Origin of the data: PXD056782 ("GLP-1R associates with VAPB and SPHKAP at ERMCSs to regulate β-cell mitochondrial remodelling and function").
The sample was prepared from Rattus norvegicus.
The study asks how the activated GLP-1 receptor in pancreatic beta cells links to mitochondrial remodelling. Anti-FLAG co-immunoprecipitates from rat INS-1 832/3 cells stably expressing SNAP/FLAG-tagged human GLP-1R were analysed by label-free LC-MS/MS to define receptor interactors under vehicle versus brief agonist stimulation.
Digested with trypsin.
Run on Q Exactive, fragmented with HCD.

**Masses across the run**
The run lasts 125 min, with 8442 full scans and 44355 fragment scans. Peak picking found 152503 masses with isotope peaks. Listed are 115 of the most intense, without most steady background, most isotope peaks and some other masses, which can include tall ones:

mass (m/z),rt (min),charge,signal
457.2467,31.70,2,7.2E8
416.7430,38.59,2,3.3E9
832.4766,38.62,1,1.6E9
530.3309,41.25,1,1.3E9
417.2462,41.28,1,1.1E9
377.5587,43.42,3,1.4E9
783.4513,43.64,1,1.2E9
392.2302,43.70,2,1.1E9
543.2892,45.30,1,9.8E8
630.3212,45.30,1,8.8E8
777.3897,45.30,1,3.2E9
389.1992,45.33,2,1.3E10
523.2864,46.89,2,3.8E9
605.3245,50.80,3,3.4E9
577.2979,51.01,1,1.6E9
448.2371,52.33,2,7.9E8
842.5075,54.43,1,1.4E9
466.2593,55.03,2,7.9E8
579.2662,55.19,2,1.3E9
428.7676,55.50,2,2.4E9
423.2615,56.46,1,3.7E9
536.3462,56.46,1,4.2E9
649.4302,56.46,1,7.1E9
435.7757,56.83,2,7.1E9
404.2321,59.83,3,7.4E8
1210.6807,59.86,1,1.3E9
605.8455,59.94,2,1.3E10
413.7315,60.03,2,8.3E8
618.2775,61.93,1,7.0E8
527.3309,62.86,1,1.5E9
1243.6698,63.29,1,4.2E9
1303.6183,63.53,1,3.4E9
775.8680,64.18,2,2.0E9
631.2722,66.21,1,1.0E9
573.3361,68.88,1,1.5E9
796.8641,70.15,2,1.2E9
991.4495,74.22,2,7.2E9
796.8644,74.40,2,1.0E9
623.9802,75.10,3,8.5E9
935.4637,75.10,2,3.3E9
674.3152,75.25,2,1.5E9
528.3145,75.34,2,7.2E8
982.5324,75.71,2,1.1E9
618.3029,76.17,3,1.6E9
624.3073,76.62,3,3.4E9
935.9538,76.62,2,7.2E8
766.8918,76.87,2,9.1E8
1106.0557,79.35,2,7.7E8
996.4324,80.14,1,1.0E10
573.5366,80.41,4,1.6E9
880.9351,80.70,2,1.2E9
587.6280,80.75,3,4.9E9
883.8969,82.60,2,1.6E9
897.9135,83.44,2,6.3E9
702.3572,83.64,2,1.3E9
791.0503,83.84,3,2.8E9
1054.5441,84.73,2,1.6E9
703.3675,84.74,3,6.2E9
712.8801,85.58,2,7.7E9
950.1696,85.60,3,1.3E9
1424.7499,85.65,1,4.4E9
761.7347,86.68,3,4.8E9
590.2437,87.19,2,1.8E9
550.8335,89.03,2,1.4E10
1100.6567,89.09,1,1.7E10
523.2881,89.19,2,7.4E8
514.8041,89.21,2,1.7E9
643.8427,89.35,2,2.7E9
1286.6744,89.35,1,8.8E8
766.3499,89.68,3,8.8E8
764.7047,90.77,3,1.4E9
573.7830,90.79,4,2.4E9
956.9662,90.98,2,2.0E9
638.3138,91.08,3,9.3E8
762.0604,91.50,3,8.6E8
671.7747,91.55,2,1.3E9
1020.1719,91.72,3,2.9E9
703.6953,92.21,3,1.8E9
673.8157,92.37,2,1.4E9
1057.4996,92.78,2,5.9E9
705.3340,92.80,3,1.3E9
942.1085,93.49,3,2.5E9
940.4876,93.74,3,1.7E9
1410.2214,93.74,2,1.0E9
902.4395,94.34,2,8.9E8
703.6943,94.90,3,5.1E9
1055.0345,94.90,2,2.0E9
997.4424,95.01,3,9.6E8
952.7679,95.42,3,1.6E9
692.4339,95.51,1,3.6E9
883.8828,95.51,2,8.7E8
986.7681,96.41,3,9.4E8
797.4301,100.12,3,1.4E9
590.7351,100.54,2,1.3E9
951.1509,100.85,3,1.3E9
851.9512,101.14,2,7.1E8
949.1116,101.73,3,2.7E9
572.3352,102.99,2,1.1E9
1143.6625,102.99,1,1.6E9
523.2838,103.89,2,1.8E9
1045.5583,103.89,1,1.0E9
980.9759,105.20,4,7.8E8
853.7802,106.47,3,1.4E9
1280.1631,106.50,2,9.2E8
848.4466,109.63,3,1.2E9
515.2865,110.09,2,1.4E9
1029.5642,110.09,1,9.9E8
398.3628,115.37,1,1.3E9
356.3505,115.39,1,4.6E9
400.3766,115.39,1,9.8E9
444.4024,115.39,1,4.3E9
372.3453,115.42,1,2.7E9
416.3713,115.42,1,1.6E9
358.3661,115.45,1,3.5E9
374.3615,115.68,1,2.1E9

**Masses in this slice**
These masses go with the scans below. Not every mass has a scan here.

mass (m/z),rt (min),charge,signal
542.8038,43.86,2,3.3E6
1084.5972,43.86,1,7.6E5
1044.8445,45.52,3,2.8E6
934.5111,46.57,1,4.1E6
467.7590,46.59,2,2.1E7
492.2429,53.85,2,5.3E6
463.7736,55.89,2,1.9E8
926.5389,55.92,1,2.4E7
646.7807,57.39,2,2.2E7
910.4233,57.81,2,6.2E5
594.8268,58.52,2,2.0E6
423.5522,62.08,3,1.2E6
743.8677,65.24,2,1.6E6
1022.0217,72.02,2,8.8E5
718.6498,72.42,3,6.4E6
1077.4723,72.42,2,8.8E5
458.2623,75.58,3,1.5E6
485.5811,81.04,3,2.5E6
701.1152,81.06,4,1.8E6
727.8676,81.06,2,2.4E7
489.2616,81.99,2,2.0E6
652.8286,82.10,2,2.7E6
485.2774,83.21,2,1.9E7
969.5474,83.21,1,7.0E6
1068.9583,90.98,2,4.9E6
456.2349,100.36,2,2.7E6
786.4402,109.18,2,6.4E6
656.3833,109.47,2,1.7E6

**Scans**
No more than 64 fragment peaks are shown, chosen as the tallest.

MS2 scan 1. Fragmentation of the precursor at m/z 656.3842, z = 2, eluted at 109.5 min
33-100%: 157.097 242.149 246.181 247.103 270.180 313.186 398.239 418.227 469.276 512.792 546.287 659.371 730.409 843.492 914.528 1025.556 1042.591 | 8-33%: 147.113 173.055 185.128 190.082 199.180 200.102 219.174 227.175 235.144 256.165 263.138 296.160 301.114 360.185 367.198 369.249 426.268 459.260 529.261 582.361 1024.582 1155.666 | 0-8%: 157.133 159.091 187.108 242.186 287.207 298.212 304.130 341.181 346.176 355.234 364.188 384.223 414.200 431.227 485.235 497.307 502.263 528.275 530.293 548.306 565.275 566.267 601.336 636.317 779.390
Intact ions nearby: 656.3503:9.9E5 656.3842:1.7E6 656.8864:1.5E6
Peptide: [Carbamyl]-LIQALALQGDVK, 90%
Fragment matches: y1 = 147.113 | b1 = 157.097 | internal AL-CO = 157.133 | internal GD = 173.055 | internal AL = 185.128 | internal QA = 200.102 | internal IQ = 242.149 | a2 = 242.186 | y2 = 246.181 | internal ALA = 256.165 | b2 = 270.180 | internal LAL = 298.212 | internal QGD = 301.114 | internal IQA = 313.186 | internal ALAL = 369.249 | internal QALA = 384.223 | b3 = 398.239 | internal LQGD = 414.200 | y4 = 418.227 | internal IQAL = 426.268 | b4 = 469.276 | y10-H2O^2 = 512.792 | y5-H2O = 528.275 | y5-NH3 = 529.261 | y5 = 546.287 | b5 = 582.361 | y6 = 659.371 | y7 = 730.409 | y8 = 843.492 | y9 = 914.528 | y10-H2O = 1024.582 | y10-NH3 = 1025.556 | y10 = 1042.591 | y11 = 1155.666

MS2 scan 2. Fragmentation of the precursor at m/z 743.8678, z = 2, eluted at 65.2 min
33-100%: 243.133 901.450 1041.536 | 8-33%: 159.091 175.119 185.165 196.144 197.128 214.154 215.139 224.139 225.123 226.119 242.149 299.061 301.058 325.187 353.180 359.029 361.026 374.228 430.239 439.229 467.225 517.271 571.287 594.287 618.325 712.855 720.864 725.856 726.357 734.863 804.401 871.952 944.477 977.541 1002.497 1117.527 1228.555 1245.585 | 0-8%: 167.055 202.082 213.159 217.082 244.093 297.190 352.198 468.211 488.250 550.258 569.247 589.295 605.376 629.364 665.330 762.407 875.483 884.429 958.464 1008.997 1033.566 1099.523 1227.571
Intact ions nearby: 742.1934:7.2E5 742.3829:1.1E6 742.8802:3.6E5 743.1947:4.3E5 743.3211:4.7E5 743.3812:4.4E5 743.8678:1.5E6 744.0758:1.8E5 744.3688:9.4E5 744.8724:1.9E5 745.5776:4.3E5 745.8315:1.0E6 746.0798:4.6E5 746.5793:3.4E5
Peptide: QLQDTPWTSGPTR, 99%
Fragment matches: imm. W = 159.091 | y1 = 175.119 | a2 = 214.154 | internal DT = 217.082 | b2-H2O = 224.139 | b2-NH3 = 225.123 | b2 = 242.149 | internal QD = 244.093 | b3-H2O = 352.198 | b3-NH3 = 353.180 | y4 = 430.239 | b4-H2O = 467.225 | b4-NH3 = 468.211 | y5 = 517.271 | y10-H2O^2 = 550.258 | y6 = 618.325 | b6-H2O = 665.330 | p-H2O^2 = 734.863 | y7 = 804.401 | y8-NH3 = 884.429 | y8 = 901.450 | y9 = 1002.497 | y10-H2O = 1099.523 | y10 = 1117.527 | y11-H2O = 1227.571 | y11-NH3 = 1228.555 | y11 = 1245.585

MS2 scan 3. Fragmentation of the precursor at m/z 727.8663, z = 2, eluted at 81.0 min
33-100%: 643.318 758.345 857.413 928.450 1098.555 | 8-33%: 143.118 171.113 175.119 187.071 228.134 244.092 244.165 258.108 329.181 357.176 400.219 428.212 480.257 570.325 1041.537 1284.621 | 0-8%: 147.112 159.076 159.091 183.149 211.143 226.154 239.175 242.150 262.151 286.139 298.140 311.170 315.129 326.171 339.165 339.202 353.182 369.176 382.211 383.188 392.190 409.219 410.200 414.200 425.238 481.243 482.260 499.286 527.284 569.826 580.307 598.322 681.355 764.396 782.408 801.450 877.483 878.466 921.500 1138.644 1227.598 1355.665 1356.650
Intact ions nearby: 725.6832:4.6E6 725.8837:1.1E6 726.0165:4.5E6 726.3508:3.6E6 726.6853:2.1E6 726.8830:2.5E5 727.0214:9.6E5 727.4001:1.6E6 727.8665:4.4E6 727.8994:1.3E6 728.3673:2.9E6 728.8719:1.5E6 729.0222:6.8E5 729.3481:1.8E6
Peptide: VAGEGLAVDYAFSR, 99%
Fragment matches: a2 = 143.118 | internal GE-CO = 159.076 | b2 = 171.113 | y1 = 175.119 | internal GE = 187.071 | b3 = 228.134 | internal GLA = 242.150 | internal GEG = 244.092 | internal AGE = 258.108 | y2 = 262.151 | internal AVD = 286.139 | internal AGEG = 315.129 | a4 = 329.181 | b4-H2O = 339.165 | b4 = 357.176 | y3-NH3 = 392.190 | y3 = 409.219 | b5 = 414.200 | y4 = 480.257 | a6 = 499.286 | b6 = 527.284 | a7 = 570.325 | b7-H2O = 580.307 | b7 = 598.322 | y5 = 643.318 | y6 = 758.345 | y7 = 857.413 | y8 = 928.450 | y9 = 1041.537 | y10 = 1098.555 | y11 = 1227.598 | y12 = 1284.621 | y13 = 1355.665

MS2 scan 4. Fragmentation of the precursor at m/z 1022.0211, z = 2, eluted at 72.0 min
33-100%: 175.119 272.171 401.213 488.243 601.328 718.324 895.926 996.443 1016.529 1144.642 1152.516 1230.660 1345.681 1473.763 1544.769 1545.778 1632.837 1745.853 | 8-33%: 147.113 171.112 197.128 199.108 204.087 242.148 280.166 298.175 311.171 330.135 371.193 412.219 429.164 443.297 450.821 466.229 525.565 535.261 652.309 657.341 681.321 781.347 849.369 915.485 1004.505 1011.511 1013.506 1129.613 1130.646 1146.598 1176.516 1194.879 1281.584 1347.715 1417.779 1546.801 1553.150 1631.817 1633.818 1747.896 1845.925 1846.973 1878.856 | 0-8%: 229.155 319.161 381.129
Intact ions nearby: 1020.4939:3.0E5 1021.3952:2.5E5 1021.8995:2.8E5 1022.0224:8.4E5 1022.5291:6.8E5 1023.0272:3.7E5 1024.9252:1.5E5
Peptide: TPVNSAGADTLTTNVISPER, 99%
Fragment matches: a2 = 171.112 | y1 = 175.119 | internal PV = 197.128 | b2 = 199.108 | b3-H2O = 280.166 | b3 = 298.175 | internal PVN = 311.171 | y3 = 401.213 | b4 = 412.219 | y4 = 488.243 | y5 = 601.328 | b8-NH3 = 681.321 | y8 = 915.485 | p-NH3^2 = 1013.506 | y9 = 1016.529 | y10 = 1129.613 | y11 = 1230.660 | y12 = 1345.681 | y14 = 1473.763 | y15 = 1544.769 | y15 isotope = 1545.778 | y16 = 1631.817 | y17 = 1745.853

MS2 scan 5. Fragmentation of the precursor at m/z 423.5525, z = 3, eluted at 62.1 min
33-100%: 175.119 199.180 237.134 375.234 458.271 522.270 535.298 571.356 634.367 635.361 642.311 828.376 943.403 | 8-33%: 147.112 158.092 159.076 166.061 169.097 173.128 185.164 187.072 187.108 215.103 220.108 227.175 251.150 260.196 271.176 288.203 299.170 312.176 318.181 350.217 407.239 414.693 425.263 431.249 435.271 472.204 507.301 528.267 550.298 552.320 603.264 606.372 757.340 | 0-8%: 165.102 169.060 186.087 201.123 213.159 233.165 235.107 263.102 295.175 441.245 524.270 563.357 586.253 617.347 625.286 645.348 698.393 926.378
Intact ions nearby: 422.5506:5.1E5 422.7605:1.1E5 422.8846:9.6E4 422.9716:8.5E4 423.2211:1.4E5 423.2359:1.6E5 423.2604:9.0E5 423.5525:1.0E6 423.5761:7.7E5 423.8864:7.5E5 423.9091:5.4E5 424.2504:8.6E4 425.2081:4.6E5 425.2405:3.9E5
Peptide: LLVDADNCLHR, 99%
Fragment matches: y1-NH3 = 158.092 | y1 = 175.119 | a2 = 199.180 | b2 = 227.175 | y2 = 312.176 | y7^2 = 414.693 | y3 = 425.263 | y8^2 = 472.204 | y4 = 528.267 | y5-NH3 = 625.286 | y5 = 642.311 | y6 = 757.340 | y7 = 828.376 | y8-NH3 = 926.378 | y8 = 943.403

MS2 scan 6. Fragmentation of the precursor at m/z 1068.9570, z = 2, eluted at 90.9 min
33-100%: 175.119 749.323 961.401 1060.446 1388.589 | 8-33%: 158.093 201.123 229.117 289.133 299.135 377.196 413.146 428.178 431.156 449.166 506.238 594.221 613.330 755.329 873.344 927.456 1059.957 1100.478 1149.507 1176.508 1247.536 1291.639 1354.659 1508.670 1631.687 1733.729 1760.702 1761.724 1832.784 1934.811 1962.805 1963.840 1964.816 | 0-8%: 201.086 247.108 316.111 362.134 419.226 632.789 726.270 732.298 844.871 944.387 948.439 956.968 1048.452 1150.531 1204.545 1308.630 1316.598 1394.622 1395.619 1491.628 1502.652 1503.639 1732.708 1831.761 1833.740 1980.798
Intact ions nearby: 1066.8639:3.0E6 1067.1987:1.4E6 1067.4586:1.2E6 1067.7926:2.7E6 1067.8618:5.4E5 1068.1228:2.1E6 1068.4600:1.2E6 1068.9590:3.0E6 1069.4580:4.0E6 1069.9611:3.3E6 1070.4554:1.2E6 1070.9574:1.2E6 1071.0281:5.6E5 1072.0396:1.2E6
Peptide: [Gln->pyro-Glu]-QYSSYNFFRPDNEEAMR, 99%
Fragment matches: y1-NH3 = 158.093 | y1 = 175.119 | internal EA = 201.086 | a2 = 247.108 | y2-NH3 = 289.133 | b3 = 362.134 | y3 = 377.196 | b4-H2O = 431.156 | b4 = 449.166 | y4 = 506.238 | b5-H2O = 594.221 | y10^2 = 632.789 | b6 = 726.270 | y6-NH3 = 732.298 | y6 = 749.323 | y13^2 = 844.871 | b7 = 873.344 | y8 = 961.401 | p-H2O^2 = 1059.957 | p-NH3^2 = 1060.446 | y9-NH3 = 1100.478 | b9 = 1176.508 | y10-NH3 = 1247.536 | b11 = 1388.589 | y11-NH3 = 1394.622 | y11-NH3 isotope = 1395.619 | y12-NH3 = 1508.670 | b13 = 1631.687 | b14 = 1760.702 | b15 = 1831.761 | b16 = 1962.805

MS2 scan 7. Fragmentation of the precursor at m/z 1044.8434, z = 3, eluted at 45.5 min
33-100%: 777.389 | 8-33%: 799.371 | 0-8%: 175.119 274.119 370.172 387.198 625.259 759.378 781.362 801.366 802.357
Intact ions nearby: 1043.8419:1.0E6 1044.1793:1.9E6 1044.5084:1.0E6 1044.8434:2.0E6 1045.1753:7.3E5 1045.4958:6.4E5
Peptide: no reliable match

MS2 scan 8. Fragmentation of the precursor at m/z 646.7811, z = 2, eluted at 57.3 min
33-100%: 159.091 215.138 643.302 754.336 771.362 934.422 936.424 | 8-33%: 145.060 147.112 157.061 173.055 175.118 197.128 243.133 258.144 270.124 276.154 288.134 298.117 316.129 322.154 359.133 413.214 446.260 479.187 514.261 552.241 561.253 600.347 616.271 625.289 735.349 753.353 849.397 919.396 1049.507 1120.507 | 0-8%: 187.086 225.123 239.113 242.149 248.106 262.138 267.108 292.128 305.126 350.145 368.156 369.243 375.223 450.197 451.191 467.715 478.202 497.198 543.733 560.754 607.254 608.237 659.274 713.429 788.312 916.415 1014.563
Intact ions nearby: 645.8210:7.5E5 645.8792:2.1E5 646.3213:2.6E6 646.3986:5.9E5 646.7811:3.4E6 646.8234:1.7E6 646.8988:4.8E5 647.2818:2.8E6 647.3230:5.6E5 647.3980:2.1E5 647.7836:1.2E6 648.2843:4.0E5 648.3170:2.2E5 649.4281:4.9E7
Peptide: [Carbamyl]-EWYQETHEK, 90%
Fragment matches: a1 = 145.060 | y1 = 147.112 | imm. W = 159.091 | b1 = 173.055 | internal TH = 239.113 | y2-H2O = 258.144 | internal HE = 267.108 | y2 = 276.154 | internal YQ = 292.128 | y5^2 = 322.154 | internal ETH-H2O = 350.145 | b2 = 359.133 | internal ETH = 368.156 | y3 = 413.214 | y7^2 = 467.715 | internal ETHE = 497.198 | y4 = 514.261 | y8-NH3^2 = 552.241 | y8^2 = 560.754 | internal WYQE = 607.254 | y5-H2O = 625.289 | y5 = 643.302 | y6-H2O = 753.353 | y6-NH3 = 754.336 | y6 = 771.362 | y7-H2O = 916.415 | y7 = 934.422 | y8 = 1120.507

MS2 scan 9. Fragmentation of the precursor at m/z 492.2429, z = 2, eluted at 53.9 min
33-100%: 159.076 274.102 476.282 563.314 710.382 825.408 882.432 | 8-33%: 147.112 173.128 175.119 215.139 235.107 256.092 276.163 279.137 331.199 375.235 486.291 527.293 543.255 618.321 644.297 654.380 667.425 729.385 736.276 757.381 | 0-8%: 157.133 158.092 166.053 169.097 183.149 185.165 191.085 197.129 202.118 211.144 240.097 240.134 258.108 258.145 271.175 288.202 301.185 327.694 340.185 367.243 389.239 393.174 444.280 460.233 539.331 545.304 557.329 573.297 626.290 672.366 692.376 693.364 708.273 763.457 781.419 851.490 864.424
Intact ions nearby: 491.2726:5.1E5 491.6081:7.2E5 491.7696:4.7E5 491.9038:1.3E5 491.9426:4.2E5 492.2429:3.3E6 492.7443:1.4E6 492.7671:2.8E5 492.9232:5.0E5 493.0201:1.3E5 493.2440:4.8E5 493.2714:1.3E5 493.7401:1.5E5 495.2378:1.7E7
Peptide: TGDFSTSLR, 99%
Fragment matches: y1-NH3 = 158.092 | b2 = 159.076 | y1 = 175.119 | internal FS = 235.107 | b3-H2O = 256.092 | y2-NH3 = 271.175 | b3 = 274.102 | y2 = 288.202 | y3 = 375.235 | y4 = 476.282 | y5-H2O = 545.304 | y5 = 563.314 | y6-H2O = 692.376 | y6 = 710.382 | y7 = 825.408 | y8-H2O = 864.424 | y8 = 882.432

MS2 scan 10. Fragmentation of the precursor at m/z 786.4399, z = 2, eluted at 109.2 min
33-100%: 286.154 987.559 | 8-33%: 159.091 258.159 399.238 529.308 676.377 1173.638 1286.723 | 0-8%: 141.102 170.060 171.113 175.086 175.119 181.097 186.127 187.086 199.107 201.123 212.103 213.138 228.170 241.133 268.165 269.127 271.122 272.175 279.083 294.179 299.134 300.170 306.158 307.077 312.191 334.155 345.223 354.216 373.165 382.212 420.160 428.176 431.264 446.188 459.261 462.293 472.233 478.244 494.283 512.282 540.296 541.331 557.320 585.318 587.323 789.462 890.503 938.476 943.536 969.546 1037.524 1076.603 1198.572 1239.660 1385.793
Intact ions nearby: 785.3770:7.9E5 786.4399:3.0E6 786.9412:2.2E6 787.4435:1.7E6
Peptide: WVLWPTLFPVASR, 99%
Fragment matches: imm. W = 159.091 | internal VA = 171.113 | y1 = 175.119 | internal PT-H2O = 181.097 | internal PT = 199.107 | a2 = 258.159 | internal PVA = 268.165 | internal LW-CO = 272.175 | b2 = 286.154 | internal PTL-H2O = 294.179 | internal LW = 300.170 | internal PTL = 312.191 | b3 = 399.238 | internal PTLF = 459.261 | y9^2 = 494.283 | y5-NH3 = 512.282 | y5 = 529.308 | a4 = 557.320 | b4 = 585.318 | y10^2 = 587.323 | y6 = 676.377 | y7 = 789.462 | y8 = 890.503 | y9-H2O = 969.546 | y9 = 987.559 | y10 = 1173.638 | y11 = 1286.723 | y12 = 1385.793

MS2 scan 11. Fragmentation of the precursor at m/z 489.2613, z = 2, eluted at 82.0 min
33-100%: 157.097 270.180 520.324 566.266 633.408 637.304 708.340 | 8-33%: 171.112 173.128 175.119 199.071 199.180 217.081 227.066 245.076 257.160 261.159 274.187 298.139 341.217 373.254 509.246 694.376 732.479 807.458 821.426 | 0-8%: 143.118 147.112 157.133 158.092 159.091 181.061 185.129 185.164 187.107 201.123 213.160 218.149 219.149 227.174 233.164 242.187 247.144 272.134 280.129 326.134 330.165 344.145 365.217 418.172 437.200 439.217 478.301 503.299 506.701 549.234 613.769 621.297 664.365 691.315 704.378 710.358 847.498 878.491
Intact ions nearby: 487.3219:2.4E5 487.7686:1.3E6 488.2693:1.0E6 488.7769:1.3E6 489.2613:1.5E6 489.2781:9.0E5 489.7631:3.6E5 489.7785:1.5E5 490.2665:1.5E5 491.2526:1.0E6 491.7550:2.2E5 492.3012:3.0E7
Peptide: [Carbamyl]-LIAAGGYNR, 90%
Fragment matches: b1 = 157.097 | internal IA-CO = 157.133 | y1-NH3 = 158.092 | y1 = 175.119 | internal IA = 185.129 | a2 = 242.187 | b2 = 270.180 | y2-NH3 = 272.134 | b3 = 341.217 | y4 = 509.246 | y5 = 566.266 | y6 = 637.304 | y7-NH3 = 691.315 | y7 = 708.340 | y8 = 821.426

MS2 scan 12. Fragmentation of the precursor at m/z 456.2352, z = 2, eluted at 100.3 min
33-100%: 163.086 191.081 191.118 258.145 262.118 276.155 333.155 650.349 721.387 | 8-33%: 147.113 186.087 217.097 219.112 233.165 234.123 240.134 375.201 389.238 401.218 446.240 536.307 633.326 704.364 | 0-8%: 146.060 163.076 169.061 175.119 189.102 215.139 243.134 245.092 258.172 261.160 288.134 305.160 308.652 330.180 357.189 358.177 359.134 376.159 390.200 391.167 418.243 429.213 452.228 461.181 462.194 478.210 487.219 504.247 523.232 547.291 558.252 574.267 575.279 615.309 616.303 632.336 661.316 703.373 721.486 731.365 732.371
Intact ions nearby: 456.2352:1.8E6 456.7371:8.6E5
Peptide: [Carbamyl]-FANFIEK, 85%
Fragment matches: y1 = 147.113 | a1 = 163.086 | internal AN = 186.087 | b1 = 191.081 | internal IE-CO = 215.139 | internal FI-CO = 233.165 | a2 = 234.123 | internal IE = 243.134 | y2-H2O = 258.145 | internal FI = 261.160 | b2 = 262.118 | y2 = 276.155 | internal ANF = 333.155 | b3-NH3 = 359.134 | internal NFI = 375.201 | b3 = 376.159 | y3 = 389.238 | internal FIE = 390.200 | internal ANFI = 446.240 | internal NFIE = 504.247 | b4 = 523.232 | y4 = 536.307 | y5-H2O = 632.336 | y5-NH3 = 633.326 | y5 = 650.349 | y6-H2O = 703.373 | y6-NH3 = 704.364 | y6 = 721.387

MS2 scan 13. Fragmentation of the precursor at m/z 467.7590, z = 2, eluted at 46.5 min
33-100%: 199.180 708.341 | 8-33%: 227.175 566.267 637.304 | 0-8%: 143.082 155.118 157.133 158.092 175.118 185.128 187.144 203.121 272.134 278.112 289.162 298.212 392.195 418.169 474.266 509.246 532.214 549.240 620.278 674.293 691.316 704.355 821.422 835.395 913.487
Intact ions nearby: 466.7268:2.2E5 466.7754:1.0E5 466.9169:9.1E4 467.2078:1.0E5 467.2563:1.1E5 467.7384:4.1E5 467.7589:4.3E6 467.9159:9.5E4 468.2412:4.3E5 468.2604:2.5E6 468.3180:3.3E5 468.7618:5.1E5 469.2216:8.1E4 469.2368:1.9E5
Relative to scan 11, the neutral mass is about 43.00 Da lighter. Shared peaks include scan 11's y1, y4, y5, y6, y7 and y8. Shifted by that mass: scan 11's b2 to 227.175, b3 to 298.212.
Peptide: LIAAGGYNR, 99%
Fragment matches: internal AA = 143.082 | internal IA-CO = 157.133 | y1-NH3 = 158.092 | y1 = 175.118 | internal IA = 185.128 | a2 = 199.180 | b2 = 227.175 | y2-NH3 = 272.134 | internal YN = 278.112 | y2 = 289.162 | b3 = 298.212 | y4 = 509.246 | y5-NH3 = 549.240 | y5 = 566.267 | y6-NH3 = 620.278 | y6 = 637.304 | y7-NH3 = 691.316 | y7 = 708.341 | y8 = 821.422

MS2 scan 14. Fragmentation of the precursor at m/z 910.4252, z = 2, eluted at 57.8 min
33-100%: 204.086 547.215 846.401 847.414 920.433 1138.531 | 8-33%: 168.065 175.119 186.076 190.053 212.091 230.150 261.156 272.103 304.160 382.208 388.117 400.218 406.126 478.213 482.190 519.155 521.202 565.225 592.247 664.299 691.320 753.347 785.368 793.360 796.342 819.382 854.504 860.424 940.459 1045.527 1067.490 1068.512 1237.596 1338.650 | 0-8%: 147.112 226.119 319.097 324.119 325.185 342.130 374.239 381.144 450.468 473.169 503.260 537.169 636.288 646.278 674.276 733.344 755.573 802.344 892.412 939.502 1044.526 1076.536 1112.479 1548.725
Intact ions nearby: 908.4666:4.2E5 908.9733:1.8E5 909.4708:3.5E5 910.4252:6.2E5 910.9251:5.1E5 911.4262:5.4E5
Peptide: KTC[Trioxidation]TTVAFTQVNSEDK, 80%
Fragment matches: y1 = 147.112 | b2 = 230.150 | b3 = 381.144 | y4 = 478.213 | b4 = 482.190 | b5-H2O = 565.225 | y5 = 592.247 | b6-H2O = 664.299 | y6 = 691.320 | b7 = 753.347 | y7-NH3 = 802.344 | y7 = 819.382 | y8 = 920.433 | y9 = 1067.490 | b10-NH3 = 1112.479 | y10 = 1138.531 | y11 = 1237.596 | y12 = 1338.650

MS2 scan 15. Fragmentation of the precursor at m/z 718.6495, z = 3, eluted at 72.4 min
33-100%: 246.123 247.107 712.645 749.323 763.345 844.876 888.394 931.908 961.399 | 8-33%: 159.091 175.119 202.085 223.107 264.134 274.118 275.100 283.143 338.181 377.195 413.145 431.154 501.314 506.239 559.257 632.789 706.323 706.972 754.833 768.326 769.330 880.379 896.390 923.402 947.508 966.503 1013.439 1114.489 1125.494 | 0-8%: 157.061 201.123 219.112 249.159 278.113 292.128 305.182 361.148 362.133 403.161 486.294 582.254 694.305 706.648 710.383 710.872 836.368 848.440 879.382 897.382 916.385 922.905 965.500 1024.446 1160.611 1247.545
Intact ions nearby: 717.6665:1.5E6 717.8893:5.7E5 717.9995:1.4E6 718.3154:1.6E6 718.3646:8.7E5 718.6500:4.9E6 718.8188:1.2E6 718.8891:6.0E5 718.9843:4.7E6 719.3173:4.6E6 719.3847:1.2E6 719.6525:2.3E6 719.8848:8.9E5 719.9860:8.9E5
Against scan 6, the neutral mass is about 17.03 Da heavier. The peaks in common include that scan's y1, y3, y4, y6, y8, y10^2 and y13^2.
Peptide: QYSSYNFFRPDNEEAMR, 99%
Fragment matches: y1 = 175.119 | a2 = 264.134 | b2-H2O = 274.118 | b2-NH3 = 275.100 | internal YN = 278.113 | b2 = 292.128 | b3-H2O = 361.148 | b3-NH3 = 362.133 | y3 = 377.195 | y4 = 506.239 | y9^2 = 559.257 | y10^2 = 632.789 | b11-H2O^2 = 694.305 | y11^2 = 706.323 | p-H2O^3 = 712.645 | y6 = 749.323 | y12-NH3^2 = 754.833 | y12^2 = 763.345 | y13-NH3^2 = 836.368 | y13^2 = 844.876 | y14-H2O^2 = 879.382 | y14^2 = 888.394 | b15-NH3^2 = 916.385 | y15-H2O^2 = 922.905 | y15-NH3^2 = 923.402 | y15^2 = 931.908 | y8 = 961.399 | y16^2 = 1013.439 | y10-NH3 = 1247.545

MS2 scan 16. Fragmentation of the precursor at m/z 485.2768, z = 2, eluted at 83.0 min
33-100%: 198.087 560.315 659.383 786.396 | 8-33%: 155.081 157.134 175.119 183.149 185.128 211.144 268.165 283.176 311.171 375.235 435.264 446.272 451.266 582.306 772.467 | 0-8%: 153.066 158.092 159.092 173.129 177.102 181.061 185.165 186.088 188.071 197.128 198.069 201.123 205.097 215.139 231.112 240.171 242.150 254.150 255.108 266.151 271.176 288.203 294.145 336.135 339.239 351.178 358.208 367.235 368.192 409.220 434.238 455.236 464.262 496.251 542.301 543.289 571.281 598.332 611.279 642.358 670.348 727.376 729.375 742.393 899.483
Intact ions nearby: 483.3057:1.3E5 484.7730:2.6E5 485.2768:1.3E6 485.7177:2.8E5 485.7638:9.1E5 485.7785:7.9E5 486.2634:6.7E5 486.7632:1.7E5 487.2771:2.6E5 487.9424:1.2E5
Peptide: [Carbamyl]-GPLVNASLR, 85%
Fragment matches: y1-NH3 = 158.092 | internal SL-CO = 173.129 | y1 = 175.119 | internal PL-CO = 183.149 | internal NA = 186.088 | b2 = 198.087 | internal SL = 201.123 | internal PL = 211.144 | y2-NH3 = 271.176 | a3 = 283.176 | y2 = 288.203 | b3 = 311.171 | y3-NH3 = 358.208 | y3 = 375.235 | y8^2 = 435.264 | y4 = 446.272 | y5-H2O = 542.301 | y5-NH3 = 543.289 | y5 = 560.315 | y6-NH3 = 642.358 | y6 = 659.383 | y7 = 772.467

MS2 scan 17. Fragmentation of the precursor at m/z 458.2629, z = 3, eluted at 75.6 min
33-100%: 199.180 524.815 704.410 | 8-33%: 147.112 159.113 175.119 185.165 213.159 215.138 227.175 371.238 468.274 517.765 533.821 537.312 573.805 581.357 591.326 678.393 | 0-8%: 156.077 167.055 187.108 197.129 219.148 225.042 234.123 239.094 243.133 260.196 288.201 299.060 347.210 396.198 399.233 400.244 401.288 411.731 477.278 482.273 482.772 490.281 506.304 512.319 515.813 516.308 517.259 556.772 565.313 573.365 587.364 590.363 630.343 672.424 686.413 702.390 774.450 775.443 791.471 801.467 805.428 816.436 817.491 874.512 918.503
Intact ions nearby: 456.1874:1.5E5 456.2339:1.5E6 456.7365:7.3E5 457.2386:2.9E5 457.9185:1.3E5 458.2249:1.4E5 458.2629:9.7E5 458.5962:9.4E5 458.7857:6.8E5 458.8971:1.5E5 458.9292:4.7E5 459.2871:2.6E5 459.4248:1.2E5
Peptide: LLLLERPS[Phospho]PVR, 98%
Fragment matches: y1 = 175.119 | internal PV = 197.129 | a2 = 199.180 | internal LE-CO = 215.138 | b2 = 227.175 | internal LE = 243.133 | y6-H3PO4^2 = 347.210 | y3 = 371.238 | y6^2 = 396.198 | internal LER = 399.233 | y7-H3PO4^2 = 411.731 | y8-H3PO4^2 = 468.274 | internal LLER = 512.319 | y8^2 = 517.259 | y8^2 isotope = 517.765 | y9-H3PO4^2 = 524.815 | y5-H3PO4 = 537.312 | y9^2 = 573.805 | y10-H3PO4^2 = 581.357 | y10^2 = 630.343

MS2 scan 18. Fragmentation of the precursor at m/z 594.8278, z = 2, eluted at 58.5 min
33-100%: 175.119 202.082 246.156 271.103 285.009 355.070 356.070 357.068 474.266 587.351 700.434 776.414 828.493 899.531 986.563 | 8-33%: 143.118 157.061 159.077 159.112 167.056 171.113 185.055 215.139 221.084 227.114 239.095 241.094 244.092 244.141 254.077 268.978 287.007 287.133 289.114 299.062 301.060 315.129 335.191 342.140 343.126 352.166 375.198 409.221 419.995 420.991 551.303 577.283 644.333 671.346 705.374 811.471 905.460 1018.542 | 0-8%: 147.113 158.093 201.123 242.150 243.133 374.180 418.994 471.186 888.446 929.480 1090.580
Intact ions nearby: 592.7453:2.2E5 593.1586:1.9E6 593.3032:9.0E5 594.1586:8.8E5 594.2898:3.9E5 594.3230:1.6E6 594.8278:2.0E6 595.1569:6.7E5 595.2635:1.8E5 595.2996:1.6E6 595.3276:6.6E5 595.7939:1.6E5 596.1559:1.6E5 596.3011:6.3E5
Peptide: VALEAEQLTSK, 90%
Fragment matches: a2 = 143.118 | y1 = 147.113 | b2 = 171.113 | y3 = 335.191 | y6 = 705.374 | y7 = 776.414 | y8 = 905.460 | y9 = 1018.542
Another precursor seems to contribute: SNSAQLLVEAR/2 at m/z 594.32, with y1 = 175.119 | b2 = 202.082 | y2 = 246.156 | b3 = 289.114 | y3 = 375.198 | y4 = 474.266 | y5 = 587.351 | y6 = 700.434 | y7 = 828.493 | y8 = 899.531 | y9 = 986.563

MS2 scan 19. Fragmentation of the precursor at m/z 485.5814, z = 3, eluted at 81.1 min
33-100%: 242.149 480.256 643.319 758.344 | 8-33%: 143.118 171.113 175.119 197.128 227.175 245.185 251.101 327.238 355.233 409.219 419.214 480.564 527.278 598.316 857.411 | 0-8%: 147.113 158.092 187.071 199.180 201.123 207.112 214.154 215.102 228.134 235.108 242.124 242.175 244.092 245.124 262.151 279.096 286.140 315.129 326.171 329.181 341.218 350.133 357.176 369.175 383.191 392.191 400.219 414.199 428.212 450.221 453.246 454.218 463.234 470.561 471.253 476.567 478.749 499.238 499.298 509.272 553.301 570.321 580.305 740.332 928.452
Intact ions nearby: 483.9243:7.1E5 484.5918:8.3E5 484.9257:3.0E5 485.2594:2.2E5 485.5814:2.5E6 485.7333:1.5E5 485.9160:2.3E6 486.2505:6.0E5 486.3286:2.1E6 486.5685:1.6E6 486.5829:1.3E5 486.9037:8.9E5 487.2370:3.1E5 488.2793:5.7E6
The same neutral mass as scan 3, at another charge and at about the same time. Shared peaks include scan 3's y1, y2, y3, y4, y5, y6, y7 and y8.
Peptide: VAGEGLAVDYAFSR, 99%
Fragment matches: a2 = 143.118 | y1-NH3 = 158.092 | b2 = 171.113 | y1 = 175.119 | internal GE = 187.071 | internal YA-CO = 207.112 | internal VD = 215.102 | b3 = 228.134 | internal YA = 235.108 | internal GLA = 242.149 | internal GEG = 244.092 | y2-NH3 = 245.124 | internal DY-CO = 251.101 | y2 = 262.151 | internal DY = 279.096 | internal AVD = 286.140 | internal AGEG = 315.129 | a4 = 329.181 | internal GLAV = 341.218 | internal DYA = 350.133 | b4 = 357.176 | y3-NH3 = 392.191 | y3 = 409.219 | b5 = 414.199 | y4-NH3 = 463.234 | y4 = 480.256 | b6-H2O = 509.272 | b6 = 527.278 | a7 = 570.321 | b7-H2O = 580.305 | b7 = 598.316 | y5 = 643.319 | y6-H2O = 740.332 | y6 = 758.344 | y7 = 857.411 | y8 = 928.452

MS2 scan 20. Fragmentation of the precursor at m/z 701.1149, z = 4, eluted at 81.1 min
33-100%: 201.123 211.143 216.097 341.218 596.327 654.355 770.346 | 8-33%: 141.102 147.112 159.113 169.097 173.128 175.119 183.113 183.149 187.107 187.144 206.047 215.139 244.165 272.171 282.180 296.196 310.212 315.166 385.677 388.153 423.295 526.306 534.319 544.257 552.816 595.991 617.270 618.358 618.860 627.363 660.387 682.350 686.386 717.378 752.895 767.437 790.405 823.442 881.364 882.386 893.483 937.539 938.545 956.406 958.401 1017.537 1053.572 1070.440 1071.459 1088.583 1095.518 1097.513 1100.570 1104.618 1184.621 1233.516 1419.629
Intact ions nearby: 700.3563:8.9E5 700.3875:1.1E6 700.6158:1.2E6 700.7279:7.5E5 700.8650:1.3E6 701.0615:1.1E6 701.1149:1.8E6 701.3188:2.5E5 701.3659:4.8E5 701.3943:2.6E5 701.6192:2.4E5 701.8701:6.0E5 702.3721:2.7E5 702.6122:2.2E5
Peptide: LTPLVLKPFANSVSVYNGEPEHMEK picked at isotope +2, 75%; LTPLVLKPFAN[Deamidated]SVSVYNGEPEHMEK picked at isotope +1, 15%
The 1 Da shift has two readings: isotope or deamidation.
Fragment matches (first sequence): y1 = 147.112 | a2 = 187.144 | b2 = 215.139 | internal PLV = 310.212 | y6^2 = 385.677 | internal PLVL = 423.295 | y4 = 544.257 | y10^2 = 617.270 | y6 = 770.346 | y8 = 956.406 | y9 = 1070.440 | y10 = 1233.516 | y12 = 1419.629

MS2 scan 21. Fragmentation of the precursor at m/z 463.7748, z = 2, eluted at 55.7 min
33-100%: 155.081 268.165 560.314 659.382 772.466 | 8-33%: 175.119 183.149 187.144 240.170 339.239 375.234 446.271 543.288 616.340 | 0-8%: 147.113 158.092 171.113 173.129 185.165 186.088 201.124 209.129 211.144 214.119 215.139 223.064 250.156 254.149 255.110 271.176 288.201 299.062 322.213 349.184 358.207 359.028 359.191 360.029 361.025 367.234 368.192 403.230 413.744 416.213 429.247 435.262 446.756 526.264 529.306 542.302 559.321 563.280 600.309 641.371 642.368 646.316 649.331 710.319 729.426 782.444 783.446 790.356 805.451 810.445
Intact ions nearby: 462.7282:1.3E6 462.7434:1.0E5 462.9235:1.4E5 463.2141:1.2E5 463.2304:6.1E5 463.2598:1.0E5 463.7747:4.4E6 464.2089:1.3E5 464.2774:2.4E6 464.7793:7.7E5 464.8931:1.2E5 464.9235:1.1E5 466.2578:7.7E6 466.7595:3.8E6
Against scan 16, the neutral mass is about 43.00 Da lighter. Recurring here: scan 16's y1, y2, y3, y4, y5, y6, y7 and y8^2. Moved by the same mass: that scan's b2 to 155.081, b3 to 268.165.
Peptide: GPLVNASLR, 99%
Fragment matches: b2 = 155.081 | y1-NH3 = 158.092 | internal SL-CO = 173.129 | y1 = 175.119 | internal PL-CO = 183.149 | internal NA = 186.088 | internal SL = 201.124 | internal PL = 211.144 | internal VN = 214.119 | a3 = 240.170 | b3-H2O = 250.156 | b3 = 268.165 | y2-NH3 = 271.176 | y2 = 288.201 | a4 = 339.239 | y3-NH3 = 358.207 | b4 = 367.234 | y3 = 375.234 | y4-NH3 = 429.247 | y8^2 = 435.262 | y4 = 446.271 | y5-H2O = 542.302 | y5-NH3 = 543.288 | y5 = 560.314 | y6-H2O = 641.371 | y6 = 659.382 | y7 = 772.466

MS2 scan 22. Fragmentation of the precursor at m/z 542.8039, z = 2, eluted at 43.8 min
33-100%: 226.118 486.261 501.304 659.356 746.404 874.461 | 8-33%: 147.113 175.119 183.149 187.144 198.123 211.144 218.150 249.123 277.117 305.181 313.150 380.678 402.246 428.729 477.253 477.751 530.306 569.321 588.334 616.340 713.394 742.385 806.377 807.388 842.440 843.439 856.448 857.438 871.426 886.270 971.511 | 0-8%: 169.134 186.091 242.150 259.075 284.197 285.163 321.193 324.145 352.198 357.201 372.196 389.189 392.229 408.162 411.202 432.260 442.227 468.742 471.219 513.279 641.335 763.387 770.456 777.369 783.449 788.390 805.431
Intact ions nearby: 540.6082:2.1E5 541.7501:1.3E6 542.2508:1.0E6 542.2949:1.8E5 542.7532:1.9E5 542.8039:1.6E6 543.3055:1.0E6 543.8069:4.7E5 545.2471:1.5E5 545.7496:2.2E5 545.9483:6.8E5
Peptide: LPQSASPVSAK, 99%
Fragment matches: y1 = 147.113 | a2 = 183.149 | internal PQ-CO = 198.123 | b2 = 211.144 | y2 = 218.150 | internal PQ = 226.118 | y5-H2O^2 = 242.150 | y3 = 305.181 | internal PQS = 313.150 | b3-H2O = 321.193 | y9-H2O^2 = 428.729 | internal PQSAS = 471.219 | y10-H2O^2 = 477.253 | y10-NH3^2 = 477.751 | y10^2 = 486.261 | y5 = 501.304 | y6 = 588.334 | y8 = 746.404 | y9-H2O = 856.448 | y9-NH3 = 857.438 | y9 = 874.461 | y10 = 971.511

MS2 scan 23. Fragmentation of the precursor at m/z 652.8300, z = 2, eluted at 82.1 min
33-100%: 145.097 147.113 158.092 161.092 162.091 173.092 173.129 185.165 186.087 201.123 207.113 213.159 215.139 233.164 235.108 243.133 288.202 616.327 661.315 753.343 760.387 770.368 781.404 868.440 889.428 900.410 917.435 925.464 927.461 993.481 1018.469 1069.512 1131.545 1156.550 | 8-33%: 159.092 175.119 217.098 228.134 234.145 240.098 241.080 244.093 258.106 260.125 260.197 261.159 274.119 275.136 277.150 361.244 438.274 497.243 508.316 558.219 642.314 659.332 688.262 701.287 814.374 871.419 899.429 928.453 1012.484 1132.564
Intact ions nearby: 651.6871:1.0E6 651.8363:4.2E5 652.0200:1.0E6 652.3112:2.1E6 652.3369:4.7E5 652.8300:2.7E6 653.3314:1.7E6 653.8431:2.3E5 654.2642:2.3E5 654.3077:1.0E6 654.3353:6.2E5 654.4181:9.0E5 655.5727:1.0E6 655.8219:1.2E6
Peptide: TALEEVEEDLR picked at isotope +1, 90%
Fragment matches: a2 = 145.097 | y1-NH3 = 158.092 | b2 = 173.092 | y1 = 175.119 | y2 = 288.202 | y5 = 661.315 | y6 = 760.387 | y7-H2O = 871.419 | y7 = 889.428 | y8 = 1018.469 | y9 = 1131.545

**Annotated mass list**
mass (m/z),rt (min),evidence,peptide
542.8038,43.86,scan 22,LPQSASPVSAK
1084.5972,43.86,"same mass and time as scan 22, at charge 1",LPQSASPVSAK
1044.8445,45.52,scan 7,no label
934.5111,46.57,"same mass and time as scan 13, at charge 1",LIAAGGYNR
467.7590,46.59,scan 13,LIAAGGYNR
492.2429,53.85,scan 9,TGDFSTSLR
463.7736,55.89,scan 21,GPLVNASLR
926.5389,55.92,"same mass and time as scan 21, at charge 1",GPLVNASLR
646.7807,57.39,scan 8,[Carbamyl]-EWYQETHEK
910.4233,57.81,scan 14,KTC[Trioxidation]TTVAFTQVNSEDK (uncertain)
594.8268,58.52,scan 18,VALEAEQLTSK
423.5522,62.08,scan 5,LLVDADNCLHR
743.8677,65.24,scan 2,QLQDTPWTSGPTR
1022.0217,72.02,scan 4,TPVNSAGADTLTTNVISPER
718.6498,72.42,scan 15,QYSSYNFFRPDNEEAMR
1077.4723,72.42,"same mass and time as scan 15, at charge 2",QYSSYNFFRPDNEEAMR
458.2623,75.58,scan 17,LLLLERPS[Phospho]PVR
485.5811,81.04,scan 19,VAGEGLAVDYAFSR
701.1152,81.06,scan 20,LTPLVLKPFANSVSVYNGEPEHMEK picked at isotope +2 (uncertain)
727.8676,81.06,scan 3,VAGEGLAVDYAFSR
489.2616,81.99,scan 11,[Carbamyl]-LIAAGGYNR
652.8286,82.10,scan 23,TALEEVEEDLR picked at isotope +1
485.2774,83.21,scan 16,[Carbamyl]-GPLVNASLR
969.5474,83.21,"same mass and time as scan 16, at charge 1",[Carbamyl]-GPLVNASLR
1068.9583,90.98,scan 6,[Gln->pyro-Glu]-QYSSYNFFRPDNEEAMR
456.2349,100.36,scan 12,[Carbamyl]-FANFIEK
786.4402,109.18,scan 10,WVLWPTLFPVASR
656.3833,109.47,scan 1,[Carbamyl]-LIQALALQGDVK